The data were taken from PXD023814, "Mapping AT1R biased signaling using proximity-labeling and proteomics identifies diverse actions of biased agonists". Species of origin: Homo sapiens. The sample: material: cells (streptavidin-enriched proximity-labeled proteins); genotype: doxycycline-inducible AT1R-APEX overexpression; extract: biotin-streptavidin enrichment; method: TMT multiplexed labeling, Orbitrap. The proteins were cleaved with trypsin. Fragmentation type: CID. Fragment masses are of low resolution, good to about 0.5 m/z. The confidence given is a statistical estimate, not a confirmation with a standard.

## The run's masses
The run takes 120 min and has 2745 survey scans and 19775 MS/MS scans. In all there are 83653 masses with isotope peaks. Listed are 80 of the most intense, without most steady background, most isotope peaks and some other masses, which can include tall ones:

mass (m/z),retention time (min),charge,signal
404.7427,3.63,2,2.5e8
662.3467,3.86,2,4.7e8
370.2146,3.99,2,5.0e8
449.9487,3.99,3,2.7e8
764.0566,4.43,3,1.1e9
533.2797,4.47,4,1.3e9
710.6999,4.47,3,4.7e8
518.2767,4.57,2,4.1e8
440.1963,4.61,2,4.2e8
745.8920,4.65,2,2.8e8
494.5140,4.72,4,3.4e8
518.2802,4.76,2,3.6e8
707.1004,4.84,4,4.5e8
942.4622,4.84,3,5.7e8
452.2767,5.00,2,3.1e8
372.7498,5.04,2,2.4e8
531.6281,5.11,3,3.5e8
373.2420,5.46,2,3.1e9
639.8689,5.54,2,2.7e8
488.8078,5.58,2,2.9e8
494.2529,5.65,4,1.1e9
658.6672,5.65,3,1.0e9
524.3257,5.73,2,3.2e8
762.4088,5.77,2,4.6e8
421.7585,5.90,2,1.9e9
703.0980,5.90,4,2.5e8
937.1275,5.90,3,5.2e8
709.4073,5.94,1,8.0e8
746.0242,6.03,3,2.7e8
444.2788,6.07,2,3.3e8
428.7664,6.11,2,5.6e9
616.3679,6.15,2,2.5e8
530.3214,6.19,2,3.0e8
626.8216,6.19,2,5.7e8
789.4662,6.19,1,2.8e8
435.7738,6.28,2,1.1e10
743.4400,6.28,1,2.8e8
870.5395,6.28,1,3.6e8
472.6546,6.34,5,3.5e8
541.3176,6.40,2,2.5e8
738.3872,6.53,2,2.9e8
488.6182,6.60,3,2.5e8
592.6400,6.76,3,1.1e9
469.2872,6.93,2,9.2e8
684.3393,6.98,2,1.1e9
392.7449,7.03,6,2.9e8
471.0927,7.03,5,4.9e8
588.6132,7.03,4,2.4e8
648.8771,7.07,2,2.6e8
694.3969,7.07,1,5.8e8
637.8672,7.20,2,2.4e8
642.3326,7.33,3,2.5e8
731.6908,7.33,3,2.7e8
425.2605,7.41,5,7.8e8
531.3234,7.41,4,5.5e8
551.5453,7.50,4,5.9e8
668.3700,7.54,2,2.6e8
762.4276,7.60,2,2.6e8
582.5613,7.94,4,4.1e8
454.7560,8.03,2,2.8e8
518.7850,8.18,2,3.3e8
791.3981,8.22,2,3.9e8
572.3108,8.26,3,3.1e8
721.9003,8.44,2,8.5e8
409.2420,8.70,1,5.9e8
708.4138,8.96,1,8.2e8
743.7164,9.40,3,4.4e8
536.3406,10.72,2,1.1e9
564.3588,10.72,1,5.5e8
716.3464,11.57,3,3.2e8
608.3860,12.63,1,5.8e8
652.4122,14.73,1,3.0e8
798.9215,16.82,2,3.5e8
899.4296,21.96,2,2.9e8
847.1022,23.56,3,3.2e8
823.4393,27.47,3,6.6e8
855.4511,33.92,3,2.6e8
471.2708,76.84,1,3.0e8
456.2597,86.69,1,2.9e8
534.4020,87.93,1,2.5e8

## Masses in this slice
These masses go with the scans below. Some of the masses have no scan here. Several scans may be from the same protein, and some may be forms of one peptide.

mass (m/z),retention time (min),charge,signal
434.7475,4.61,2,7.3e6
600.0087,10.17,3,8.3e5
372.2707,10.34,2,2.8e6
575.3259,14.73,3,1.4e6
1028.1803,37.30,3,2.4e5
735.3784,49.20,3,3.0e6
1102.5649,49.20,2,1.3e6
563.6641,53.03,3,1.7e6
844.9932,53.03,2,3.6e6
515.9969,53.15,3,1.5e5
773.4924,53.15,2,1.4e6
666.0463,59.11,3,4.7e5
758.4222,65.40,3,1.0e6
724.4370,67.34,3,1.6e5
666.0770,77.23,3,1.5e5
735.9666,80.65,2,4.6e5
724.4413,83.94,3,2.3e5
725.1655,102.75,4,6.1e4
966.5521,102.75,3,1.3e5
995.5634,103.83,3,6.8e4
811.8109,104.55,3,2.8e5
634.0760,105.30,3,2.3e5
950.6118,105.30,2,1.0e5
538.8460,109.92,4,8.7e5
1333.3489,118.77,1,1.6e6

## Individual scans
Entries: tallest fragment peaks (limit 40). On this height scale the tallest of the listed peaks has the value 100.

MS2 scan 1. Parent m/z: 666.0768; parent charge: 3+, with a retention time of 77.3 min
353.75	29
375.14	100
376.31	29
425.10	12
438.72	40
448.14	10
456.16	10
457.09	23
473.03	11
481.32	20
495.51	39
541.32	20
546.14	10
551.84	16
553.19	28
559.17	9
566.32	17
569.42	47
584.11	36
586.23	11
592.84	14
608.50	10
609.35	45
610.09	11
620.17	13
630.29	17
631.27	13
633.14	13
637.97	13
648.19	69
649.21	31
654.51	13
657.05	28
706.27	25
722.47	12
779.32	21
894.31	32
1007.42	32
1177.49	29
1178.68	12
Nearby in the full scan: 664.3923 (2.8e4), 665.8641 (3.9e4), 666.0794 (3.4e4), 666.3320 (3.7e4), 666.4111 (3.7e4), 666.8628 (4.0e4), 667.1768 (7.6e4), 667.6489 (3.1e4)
Interpretation: [TMT6plex]-LLLHIGIIDILQSYR - 99%
From: Phosphatidylinositol 4-phosphate 5-kinase type-1 gamma (PIP5K1C, O60331)
Ion assignments: b4++ = 353.75, y3 = 425.10, b6++ = 438.72, y7++ = 448.14, b2 = 456.16, b7++ = 495.51, a3 = 541.32, y4 = 553.19, b3 = 569.42, b9++ = 609.35, y5-H2O = 648.19, y5-H2O isotope = 649.21, b10-H2O++ = 657.05, b4 = 706.27, b11++ = 722.47, y6 = 779.32, y7 = 894.31, y8 = 1007.42, y10 = 1177.49, y10 isotope = 1178.68

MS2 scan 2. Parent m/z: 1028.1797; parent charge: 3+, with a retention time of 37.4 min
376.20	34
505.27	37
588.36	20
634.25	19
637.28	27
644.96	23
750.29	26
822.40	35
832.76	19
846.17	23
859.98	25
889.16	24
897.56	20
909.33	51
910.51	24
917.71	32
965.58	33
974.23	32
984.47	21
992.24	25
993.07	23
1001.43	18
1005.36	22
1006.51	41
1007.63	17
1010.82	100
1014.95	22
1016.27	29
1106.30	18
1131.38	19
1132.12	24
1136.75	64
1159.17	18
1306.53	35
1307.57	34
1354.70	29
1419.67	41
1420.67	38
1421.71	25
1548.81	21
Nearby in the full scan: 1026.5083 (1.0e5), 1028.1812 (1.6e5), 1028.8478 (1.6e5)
Interpretation: [TMT6plex]-QEDENFNSLLQNGDILNSSTEEK[TMT6plex] - 99%
From: Erbin (ERBIN, Q96RT1)
Ion assignments: y1 = 376.20, y2 = 505.27, y3 = 634.25, y5 = 822.40, y13++ = 832.76, b13++ = 859.98, y14++ = 889.16, y6 = 909.33, y6 isotope = 910.51, b14++ = 917.71, b15++ = 974.23, b7 = 1106.30, b18++ = 1131.38, y8 = 1136.75, b9 = 1306.53, b9 isotope = 1307.57, b10 = 1419.67, b10 isotope = 1420.67

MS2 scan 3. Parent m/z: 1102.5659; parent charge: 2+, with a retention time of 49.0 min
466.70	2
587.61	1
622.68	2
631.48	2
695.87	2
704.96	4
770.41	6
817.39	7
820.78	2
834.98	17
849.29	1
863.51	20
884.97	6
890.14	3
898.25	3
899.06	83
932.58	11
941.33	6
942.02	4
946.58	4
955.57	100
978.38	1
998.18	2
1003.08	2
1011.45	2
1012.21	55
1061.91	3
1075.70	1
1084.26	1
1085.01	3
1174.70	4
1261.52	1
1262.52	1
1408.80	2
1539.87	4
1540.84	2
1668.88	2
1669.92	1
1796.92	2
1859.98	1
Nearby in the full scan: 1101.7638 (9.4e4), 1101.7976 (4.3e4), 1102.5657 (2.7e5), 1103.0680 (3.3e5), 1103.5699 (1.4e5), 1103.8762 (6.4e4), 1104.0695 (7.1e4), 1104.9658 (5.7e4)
Interpretation: [TMT6plex]-DK[TMT6plex]DDELSFMEGAIIY - 99%
From: Abl interactor 1 (ABI1, Q8IZP0)
Ion assignments: b8++ = 704.96, b9++ = 770.41, b3 = 817.39, b10++ = 834.98, b11++ = 863.51, b12++ = 899.06, b4 = 932.58, b13-H2O++ = 946.58, b13++ = 955.57, b14-H2O++ = 1003.08, b14++ = 1012.21, b6 = 1174.70, b8 = 1408.80, b9 = 1539.87, b9 isotope = 1540.84, b10 = 1668.88, b10 isotope = 1669.92, b12 = 1796.92

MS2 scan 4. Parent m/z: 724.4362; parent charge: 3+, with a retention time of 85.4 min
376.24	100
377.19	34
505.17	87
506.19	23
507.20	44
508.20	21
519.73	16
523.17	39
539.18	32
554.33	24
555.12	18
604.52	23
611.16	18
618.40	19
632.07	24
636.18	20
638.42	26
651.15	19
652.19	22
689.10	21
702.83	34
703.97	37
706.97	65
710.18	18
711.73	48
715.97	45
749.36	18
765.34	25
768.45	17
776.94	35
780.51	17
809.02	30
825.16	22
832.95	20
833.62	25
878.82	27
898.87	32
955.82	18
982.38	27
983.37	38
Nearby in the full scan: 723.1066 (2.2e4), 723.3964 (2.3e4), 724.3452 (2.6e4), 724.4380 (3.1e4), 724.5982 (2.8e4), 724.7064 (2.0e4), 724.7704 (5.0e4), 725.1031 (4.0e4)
Interpretation: [TMT6plex]-PLVIQAMPTLIELM[Oxidation]K[TMT6plex] - 98%
From: Importin subunit beta-1 (KPNB1, Q14974)
Ion assignments: y1 = 376.24, y1 isotope = 377.19, y2-H2O = 505.17, y2-H2O isotope = 506.19, y2 = 523.17, b3 = 539.18, y3 = 636.18, b10-H2O++ = 638.42, b11++ = 703.97, y4 = 765.34, b12++ = 768.45, b5 = 780.51, b13++ = 825.16, b14++ = 898.87, b7 = 982.38

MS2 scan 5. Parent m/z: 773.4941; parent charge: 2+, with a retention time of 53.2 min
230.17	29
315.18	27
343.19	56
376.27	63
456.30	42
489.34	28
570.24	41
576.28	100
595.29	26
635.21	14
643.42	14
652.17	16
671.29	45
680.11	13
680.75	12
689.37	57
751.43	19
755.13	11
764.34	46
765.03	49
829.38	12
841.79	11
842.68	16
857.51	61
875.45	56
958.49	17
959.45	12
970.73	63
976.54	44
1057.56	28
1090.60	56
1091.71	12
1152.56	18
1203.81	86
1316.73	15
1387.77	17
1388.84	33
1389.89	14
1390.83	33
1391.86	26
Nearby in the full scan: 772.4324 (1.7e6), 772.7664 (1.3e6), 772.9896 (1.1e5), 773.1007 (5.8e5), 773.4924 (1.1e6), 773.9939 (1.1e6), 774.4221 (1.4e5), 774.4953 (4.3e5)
Interpretation: [TMT6plex]-ILNTWISLK[TMT6plex] - 99%
From: Bifunctional phosphoribosylaminoimidazole carboxylase/phosphoribosylaminoimidazole succinocarboxamide synthetase (PAICS, P22234)
Ion assignments: a1 = 315.18, b1 = 343.19, y1 = 376.27, b2 = 456.30, y2 = 489.34, b3 = 570.24, y3 = 576.28, a4 = 643.42, b4 = 671.29, y4 = 689.37, precursor-H2O++ = 764.34, b5 = 857.51, y5 = 875.45, y6-H2O = 958.49, y6-H2O isotope = 959.45, y6 = 976.54, b7 = 1057.56, y7 = 1090.60, y7 isotope = 1091.71, b8-H2O = 1152.56, y8 = 1203.81

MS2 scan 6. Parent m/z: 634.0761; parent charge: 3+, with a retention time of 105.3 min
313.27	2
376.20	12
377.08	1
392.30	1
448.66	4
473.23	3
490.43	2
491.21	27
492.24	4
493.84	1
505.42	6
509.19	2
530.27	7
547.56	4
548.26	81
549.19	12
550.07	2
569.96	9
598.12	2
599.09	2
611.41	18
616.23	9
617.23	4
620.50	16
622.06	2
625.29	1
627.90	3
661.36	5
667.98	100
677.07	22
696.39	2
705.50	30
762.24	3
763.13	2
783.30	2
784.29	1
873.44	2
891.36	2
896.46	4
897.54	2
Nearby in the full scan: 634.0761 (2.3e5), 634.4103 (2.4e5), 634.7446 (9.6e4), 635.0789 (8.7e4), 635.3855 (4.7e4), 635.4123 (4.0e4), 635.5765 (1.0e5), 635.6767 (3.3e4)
Interpretation: [TMT6plex]-TILLLLLETLGDK[TMT6plex] - 99%
From: CLIP-associating protein 1 (CLASP1, Q7Z460) (or a close relative)
Ion assignments: y1 = 376.20, y1 isotope = 377.08, b6++ = 448.66, y2-H2O = 473.23, y2 = 491.21, y2 isotope = 492.24, b7++ = 505.42, y3-H2O = 530.27, y3 = 548.26, y3 isotope = 549.19, b8++ = 569.96, b9-H2O++ = 611.41, y9++ = 616.23, b9++ = 620.50, y4 = 661.36, b10-H2O++ = 667.98, b10++ = 677.07, b11++ = 705.50, y5 = 762.24, b6 = 896.46, b6 isotope = 897.54

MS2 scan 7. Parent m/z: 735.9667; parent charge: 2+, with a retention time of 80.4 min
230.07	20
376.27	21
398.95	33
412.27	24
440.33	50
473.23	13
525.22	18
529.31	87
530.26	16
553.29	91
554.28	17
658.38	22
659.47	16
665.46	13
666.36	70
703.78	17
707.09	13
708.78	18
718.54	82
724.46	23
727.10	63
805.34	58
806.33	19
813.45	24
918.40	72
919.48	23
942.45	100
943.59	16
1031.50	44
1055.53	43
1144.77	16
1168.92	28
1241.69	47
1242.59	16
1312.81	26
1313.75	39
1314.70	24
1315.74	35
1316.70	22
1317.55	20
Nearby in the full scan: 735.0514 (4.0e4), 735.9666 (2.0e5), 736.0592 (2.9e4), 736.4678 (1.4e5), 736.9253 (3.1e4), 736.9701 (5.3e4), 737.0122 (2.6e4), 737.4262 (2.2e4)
Interpretation: [TMT6plex]-PLLIFEILQR - 99%
From: RNA polymerase II-associated protein 3 (RPAP3, Q9H6T3)
Ion assignments: a2 = 412.27, b2 = 440.33, a3 = 525.22, y4 = 529.31, y4 isotope = 530.26, b3 = 553.29, b3 isotope = 554.28, y5 = 658.38, b4 = 666.36, precursor-H2O++ = 727.10, y6 = 805.34, y6 isotope = 806.33, b5 = 813.45, y7 = 918.40, y7 isotope = 919.48, b6 = 942.45, b6 isotope = 943.59, y8 = 1031.50, b7 = 1055.53, y9 = 1144.77

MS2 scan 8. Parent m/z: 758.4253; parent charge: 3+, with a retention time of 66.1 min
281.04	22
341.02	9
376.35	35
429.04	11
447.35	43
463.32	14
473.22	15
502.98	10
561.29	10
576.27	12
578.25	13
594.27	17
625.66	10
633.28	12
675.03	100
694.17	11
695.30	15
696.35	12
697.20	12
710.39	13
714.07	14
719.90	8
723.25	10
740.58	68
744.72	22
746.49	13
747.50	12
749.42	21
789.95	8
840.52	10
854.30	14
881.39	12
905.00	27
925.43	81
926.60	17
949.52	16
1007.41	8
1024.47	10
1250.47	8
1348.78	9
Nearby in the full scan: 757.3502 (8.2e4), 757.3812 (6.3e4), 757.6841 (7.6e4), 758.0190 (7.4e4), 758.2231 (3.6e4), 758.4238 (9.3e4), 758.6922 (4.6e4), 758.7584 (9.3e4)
Interpretation: [TMT6plex]-VSPPLMAPPC[Carbamidomethyl]IWTFAK[TMT6plex] - 99%
From: Protein TMED8 (TMED8, Q6PL24)
Ion assignments: y1 = 376.35, y2 = 447.35, b7++ = 463.32, b8-H2O++ = 502.98, y3-H2O = 576.27, y7++ = 578.25, y3 = 594.27, y9++ = 675.03, y4 = 695.30, y10++ = 710.39, b5 = 723.25, b12++ = 789.95, b13++ = 840.52, b6 = 854.30, y5 = 881.39, b14-H2O++ = 905.00, b7 = 925.43, b7 isotope = 926.60, b15++ = 949.52, y9 = 1348.78

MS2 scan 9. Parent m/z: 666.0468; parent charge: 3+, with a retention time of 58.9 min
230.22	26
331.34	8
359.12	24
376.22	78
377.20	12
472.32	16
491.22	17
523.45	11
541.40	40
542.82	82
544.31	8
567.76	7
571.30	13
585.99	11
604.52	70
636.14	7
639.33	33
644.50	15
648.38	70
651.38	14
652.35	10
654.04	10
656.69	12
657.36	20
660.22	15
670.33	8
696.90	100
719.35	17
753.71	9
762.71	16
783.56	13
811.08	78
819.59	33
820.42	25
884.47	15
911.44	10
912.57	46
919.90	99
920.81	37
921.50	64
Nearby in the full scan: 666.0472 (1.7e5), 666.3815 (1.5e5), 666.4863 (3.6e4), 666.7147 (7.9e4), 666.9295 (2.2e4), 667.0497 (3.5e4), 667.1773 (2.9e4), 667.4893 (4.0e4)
Interpretation: [TMT6plex]-EIVVLETLEDIDK[TMT6plex], carrying a sodium ion in place of a proton (+21.982 Da) at an undetermined site - 90%
From: Reticulocalbin-1 (RCN1, Q15293)
Ion assignments: b1 = 359.12, y1 = 376.22, y1 isotope = 377.20, b2 = 472.32, y2 = 491.22, y7++ = 542.82, b3 = 571.30, y3 = 604.52, b9++ = 639.33, precursor-H2O+++ = 660.22, b4 = 670.33, b10++ = 696.90, y4 = 719.35, y11++ = 762.71, b5 = 783.56, b12++ = 811.08, y12++ = 819.59, b6 = 912.57

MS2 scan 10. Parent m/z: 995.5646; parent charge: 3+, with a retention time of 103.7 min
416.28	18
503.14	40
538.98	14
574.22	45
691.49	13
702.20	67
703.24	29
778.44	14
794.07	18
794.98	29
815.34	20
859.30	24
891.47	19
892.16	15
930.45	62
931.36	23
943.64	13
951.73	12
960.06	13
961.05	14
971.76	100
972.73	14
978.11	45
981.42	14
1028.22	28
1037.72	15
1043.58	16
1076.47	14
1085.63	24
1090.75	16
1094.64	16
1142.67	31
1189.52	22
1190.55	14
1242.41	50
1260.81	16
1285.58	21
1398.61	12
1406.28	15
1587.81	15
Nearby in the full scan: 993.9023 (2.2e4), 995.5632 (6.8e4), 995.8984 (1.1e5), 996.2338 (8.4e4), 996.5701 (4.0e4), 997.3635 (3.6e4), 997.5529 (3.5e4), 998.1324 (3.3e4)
Interpretation: [TMT6plex]-SVAYQINALANNVLQLLDIQASQLR - 99%
From: Abl interactor 1 (ABI1, Q8IZP0)
Ion assignments: y3 or b2 = 416.28, y4 = 503.14, b8++ = 538.98, y5 = 574.22, y6 = 702.20, y6 isotope = 703.24, b5 = 778.44, y7 = 815.34, b6 = 891.47, y8 = 930.45, y8 isotope = 931.36, b16++ = 971.76, b17++ = 1028.22, y9 = 1043.58, b8 = 1076.47, b18++ = 1085.63, b9 = 1189.52, b9 isotope = 1190.55, b10 = 1260.81, y23++ or b22++ = 1285.58, b24++ = 1406.28, b13 = 1587.81

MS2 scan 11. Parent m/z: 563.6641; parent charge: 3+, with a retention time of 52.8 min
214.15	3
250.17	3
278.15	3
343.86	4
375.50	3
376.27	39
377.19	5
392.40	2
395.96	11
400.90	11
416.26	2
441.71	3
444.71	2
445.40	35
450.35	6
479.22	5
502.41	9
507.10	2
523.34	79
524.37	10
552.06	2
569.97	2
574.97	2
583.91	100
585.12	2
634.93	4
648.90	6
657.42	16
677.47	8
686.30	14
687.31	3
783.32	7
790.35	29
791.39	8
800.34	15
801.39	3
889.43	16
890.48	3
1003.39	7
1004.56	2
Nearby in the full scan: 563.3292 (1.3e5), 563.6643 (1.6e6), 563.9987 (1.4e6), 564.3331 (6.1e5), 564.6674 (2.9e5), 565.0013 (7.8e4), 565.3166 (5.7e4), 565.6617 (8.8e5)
Interpretation: [TMT6plex]-SVFGGLVNYFK[TMT6plex] - 99%
From: Synaptosomal-associated protein 29 (SNAP29, O95721)
Ion assignments: y3++ = 343.86, y1 = 376.27, y1 isotope = 377.19, b6++ = 395.96, y4++ = 400.90, b2 = 416.26, b7++ = 445.40, y5++ = 450.35, b8++ = 502.41, y2 = 523.34, y2 isotope = 524.37, b9++ = 583.91, b10++ = 657.42, b5 = 677.47, y3 = 686.30, y3 isotope = 687.31, y4-NH3 = 783.32, b6 = 790.35, b6 isotope = 791.39, y4 = 800.34, y4 isotope = 801.39, b7 = 889.43, b7 isotope = 890.48, b8 = 1003.39, b8 isotope = 1004.56

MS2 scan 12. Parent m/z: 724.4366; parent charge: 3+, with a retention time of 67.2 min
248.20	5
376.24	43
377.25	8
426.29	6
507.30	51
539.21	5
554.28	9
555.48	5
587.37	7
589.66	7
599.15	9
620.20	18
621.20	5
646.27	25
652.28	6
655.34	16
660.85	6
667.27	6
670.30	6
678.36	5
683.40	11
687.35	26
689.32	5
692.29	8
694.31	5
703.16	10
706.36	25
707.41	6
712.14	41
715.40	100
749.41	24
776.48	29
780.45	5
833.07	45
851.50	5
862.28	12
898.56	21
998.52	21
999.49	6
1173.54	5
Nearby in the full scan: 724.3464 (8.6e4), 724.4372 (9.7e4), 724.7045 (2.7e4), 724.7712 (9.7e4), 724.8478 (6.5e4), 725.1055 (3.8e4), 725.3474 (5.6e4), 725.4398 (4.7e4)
The same precursor as scan 4, but 18 min earlier. A modification may sit on another residue here, which would move the fragments between the two sites. Recurring here: that scan's b5, b14++ and y1.
Interpretation: [TMT6plex]-PLVIQAM[Oxidation]PTLIELMK[TMT6plex] - 99%
From: Importin subunit beta-1 (KPNB1, Q14974)
Ion assignments: y1 = 376.24, y1 isotope = 377.25, y2 = 507.30, y8++ = 587.37, b9++ = 599.15, y3 = 620.20, y3 isotope = 621.20, b10-H2O++ = 646.27, b10++ = 655.34, y9++ = 660.85, y10-H2O++ = 687.35, b11-H2O++ = 703.16, b11++ = 712.14, y4 = 749.41, b12++ = 776.48, b5 = 780.45, b13++ = 833.07, b6 = 851.50, y5 = 862.28, b14++ = 898.56, b7 = 998.52, b7 isotope = 999.49, y8 = 1173.54

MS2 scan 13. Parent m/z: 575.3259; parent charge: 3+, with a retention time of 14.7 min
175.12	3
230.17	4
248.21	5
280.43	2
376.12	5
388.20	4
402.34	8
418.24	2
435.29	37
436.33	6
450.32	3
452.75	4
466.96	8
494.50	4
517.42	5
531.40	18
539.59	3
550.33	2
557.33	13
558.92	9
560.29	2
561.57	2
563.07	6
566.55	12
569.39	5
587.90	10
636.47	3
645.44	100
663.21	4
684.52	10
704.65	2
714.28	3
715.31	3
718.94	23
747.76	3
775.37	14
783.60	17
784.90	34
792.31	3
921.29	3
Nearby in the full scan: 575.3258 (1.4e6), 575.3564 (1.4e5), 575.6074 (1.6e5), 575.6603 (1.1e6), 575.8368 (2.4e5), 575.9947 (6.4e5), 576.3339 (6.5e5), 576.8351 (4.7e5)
Interpretation: [TMT6plex]-K[TMT6plex]SEEEIDFLR - 99%
From: Eukaryotic translation initiation factor 3 subunit L (EIF3L, Q9Y262)
Ion assignments: y1 = 175.12, b3++ = 402.34, y3-NH3 = 418.24, y3 = 435.29, y3 isotope = 436.33, b4++ = 466.96, b5++ = 531.40, y4 = 550.33, b6++ = 587.90, b7++ = 645.44, b8++ = 718.94, y6 = 792.31

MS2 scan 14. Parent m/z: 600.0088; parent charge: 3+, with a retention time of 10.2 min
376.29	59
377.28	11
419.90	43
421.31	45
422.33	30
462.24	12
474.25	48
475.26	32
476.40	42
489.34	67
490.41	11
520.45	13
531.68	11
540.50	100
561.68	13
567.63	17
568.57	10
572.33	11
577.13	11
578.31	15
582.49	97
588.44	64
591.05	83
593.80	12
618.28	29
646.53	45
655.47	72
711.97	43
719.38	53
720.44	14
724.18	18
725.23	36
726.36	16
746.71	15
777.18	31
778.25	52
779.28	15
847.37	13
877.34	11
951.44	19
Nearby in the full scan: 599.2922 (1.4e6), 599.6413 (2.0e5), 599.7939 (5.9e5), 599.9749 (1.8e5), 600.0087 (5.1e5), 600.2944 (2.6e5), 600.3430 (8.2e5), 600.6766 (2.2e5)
Interpretation: [TMT6plex]-EHINDLQTELK[TMT6plex] - 99%
From: Serine/threonine-protein kinase LMTK2 (LMTK2, Q8IWU2)
Ion assignments: y1 = 376.29, y1 isotope = 377.28, b5++ = 419.90, b6++ = 476.40, y2 = 489.34, y2 isotope = 490.41, b7-NH3++ or b7-H2O++ = 531.68, b7++ = 540.50, b8++ = 591.05, y3 = 618.28, b9++ = 655.47, b10++ = 711.97, y4 = 719.38, y5 = 847.37, b6 = 951.44

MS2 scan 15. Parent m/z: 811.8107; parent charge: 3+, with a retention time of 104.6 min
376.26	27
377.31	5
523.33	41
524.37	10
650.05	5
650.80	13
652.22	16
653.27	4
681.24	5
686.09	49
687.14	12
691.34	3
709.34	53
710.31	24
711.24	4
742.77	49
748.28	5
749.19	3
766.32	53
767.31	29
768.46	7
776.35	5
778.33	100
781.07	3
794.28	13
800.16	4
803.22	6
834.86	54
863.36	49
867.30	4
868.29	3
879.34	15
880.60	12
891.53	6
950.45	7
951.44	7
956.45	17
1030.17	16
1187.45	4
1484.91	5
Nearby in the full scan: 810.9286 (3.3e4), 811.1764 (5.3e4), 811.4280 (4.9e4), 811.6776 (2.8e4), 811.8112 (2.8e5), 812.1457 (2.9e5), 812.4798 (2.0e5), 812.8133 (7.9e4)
Interpretation: [TMT6plex]-PQILSVFGDIALAIGGEFK[TMT6plex] - 99%
From: Importin subunit beta-1 (KPNB1, Q14974)
Ion assignments: y1 = 376.26, y1 isotope = 377.31, y2 = 523.33, y2 isotope = 524.37, b10++ = 650.80, y3 = 652.22, y3 isotope = 653.27, b4 = 681.24, b11++ = 686.09, y4-H2O = 691.34, y4 = 709.34, b12++ = 742.77, y5-H2O = 748.28, y5-H2O isotope = 749.19, y5 = 766.32, y5 isotope = 767.31, b13++ = 778.33, b14++ = 834.86, b15++ = 863.36, b6 = 867.30, y6 = 879.34, b16++ = 891.53, y7 = 950.45, b17++ = 956.45

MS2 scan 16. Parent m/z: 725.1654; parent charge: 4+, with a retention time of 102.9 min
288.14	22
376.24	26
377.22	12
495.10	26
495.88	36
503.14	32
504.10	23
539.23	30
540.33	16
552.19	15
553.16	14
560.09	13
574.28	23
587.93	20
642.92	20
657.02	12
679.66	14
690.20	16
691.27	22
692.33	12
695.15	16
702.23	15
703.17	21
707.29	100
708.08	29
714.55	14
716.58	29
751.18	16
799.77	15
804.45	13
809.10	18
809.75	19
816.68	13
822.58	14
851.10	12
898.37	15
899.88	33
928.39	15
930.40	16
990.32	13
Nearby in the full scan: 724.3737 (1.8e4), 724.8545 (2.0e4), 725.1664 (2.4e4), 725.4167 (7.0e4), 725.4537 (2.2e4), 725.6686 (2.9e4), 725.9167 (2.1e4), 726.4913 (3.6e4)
Compared with scan 10, this peptide measures about 87.04 Da lighter. Shared peaks include that scan's y4, y5, y6 and y8. Moved by the same mass, divided by the ion's charge: scan 10's b5 to 691.27 (b4 here), b6 to 804.45 (b5 here), b16++ to 928.39 (b15++ here).
Interpretation: [TMT6plex]-VAYQINALANNVLQLLDIQASQLR - 90%
From: Abl interactor 1 (ABI1, Q8IZP0)
Ion assignments: y2 = 288.14, y4 = 503.14, y5 = 574.28, y11++ = 642.92, b4 = 691.27, b4 isotope = 692.33, y6 = 702.23, b5 = 804.45, y16++ = 898.37, b15++ = 928.39, y8 = 930.40, y18++ = 990.32

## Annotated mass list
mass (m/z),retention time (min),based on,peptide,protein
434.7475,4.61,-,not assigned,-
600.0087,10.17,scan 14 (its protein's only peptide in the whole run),[TMT6plex]-EHINDLQTELK[TMT6plex],LMTK2 (rests on one peptide)
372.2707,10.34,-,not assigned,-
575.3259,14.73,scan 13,[TMT6plex]-K[TMT6plex]SEEEIDFLR,EIF3L
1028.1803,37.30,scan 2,[TMT6plex]-QEDENFNSLLQNGDILNSSTEEK[TMT6plex],ERBIN
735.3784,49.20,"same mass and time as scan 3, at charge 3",[TMT6plex]-DK[TMT6plex]DDELSFMEGAIIY,ABI1
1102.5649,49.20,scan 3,[TMT6plex]-DK[TMT6plex]DDELSFMEGAIIY,ABI1
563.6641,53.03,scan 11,[TMT6plex]-SVFGGLVNYFK[TMT6plex],SNAP29
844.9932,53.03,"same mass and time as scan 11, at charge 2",[TMT6plex]-SVFGGLVNYFK[TMT6plex],SNAP29
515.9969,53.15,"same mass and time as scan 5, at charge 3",[TMT6plex]-ILNTWISLK[TMT6plex],PAICS
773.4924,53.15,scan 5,[TMT6plex]-ILNTWISLK[TMT6plex],PAICS
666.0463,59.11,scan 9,[TMT6plex]-EIVVLETLEDIDK[TMT6plex] + a sodium ion in place of a proton (+21.982 Da) (site open),RCN1
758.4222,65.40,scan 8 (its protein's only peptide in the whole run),[TMT6plex]-VSPPLMAPPC[Carbamidomethyl]IWTFAK[TMT6plex],TMED8 (rests on one peptide)
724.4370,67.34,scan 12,[TMT6plex]-PLVIQAM[Oxidation]PTLIELMK[TMT6plex],KPNB1
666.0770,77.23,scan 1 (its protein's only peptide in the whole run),[TMT6plex]-LLLHIGIIDILQSYR,PIP5K1C (rests on one peptide)
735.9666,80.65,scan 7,[TMT6plex]-PLLIFEILQR,RPAP3
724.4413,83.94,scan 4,[TMT6plex]-PLVIQAMPTLIELM[Oxidation]K[TMT6plex],KPNB1
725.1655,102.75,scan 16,[TMT6plex]-VAYQINALANNVLQLLDIQASQLR,ABI1
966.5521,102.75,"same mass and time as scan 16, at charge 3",[TMT6plex]-VAYQINALANNVLQLLDIQASQLR,ABI1
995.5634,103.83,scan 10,[TMT6plex]-SVAYQINALANNVLQLLDIQASQLR,ABI1
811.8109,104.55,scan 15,[TMT6plex]-PQILSVFGDIALAIGGEFK[TMT6plex],KPNB1
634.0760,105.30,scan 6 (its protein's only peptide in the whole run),[TMT6plex]-TILLLLLETLGDK[TMT6plex],CLASP1 (or a close relative) (rests on one peptide)
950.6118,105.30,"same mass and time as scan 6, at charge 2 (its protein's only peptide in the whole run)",[TMT6plex]-TILLLLLETLGDK[TMT6plex],CLASP1 (or a close relative) (rests on one peptide)
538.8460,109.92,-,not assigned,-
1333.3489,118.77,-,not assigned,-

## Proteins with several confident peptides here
- Scans 3, 10 and 16: 3 peptides of Abl interactor 1 (ABI1, Q8IZP0). These scans cover residues 60-84 and 460-474 of its 508 residues.
- Scans 4, 12 and 15: 2 peptides of Importin subunit beta-1 (KPNB1, Q14974). These scans cover residues 404-418 and 711-729 of its 876 residues.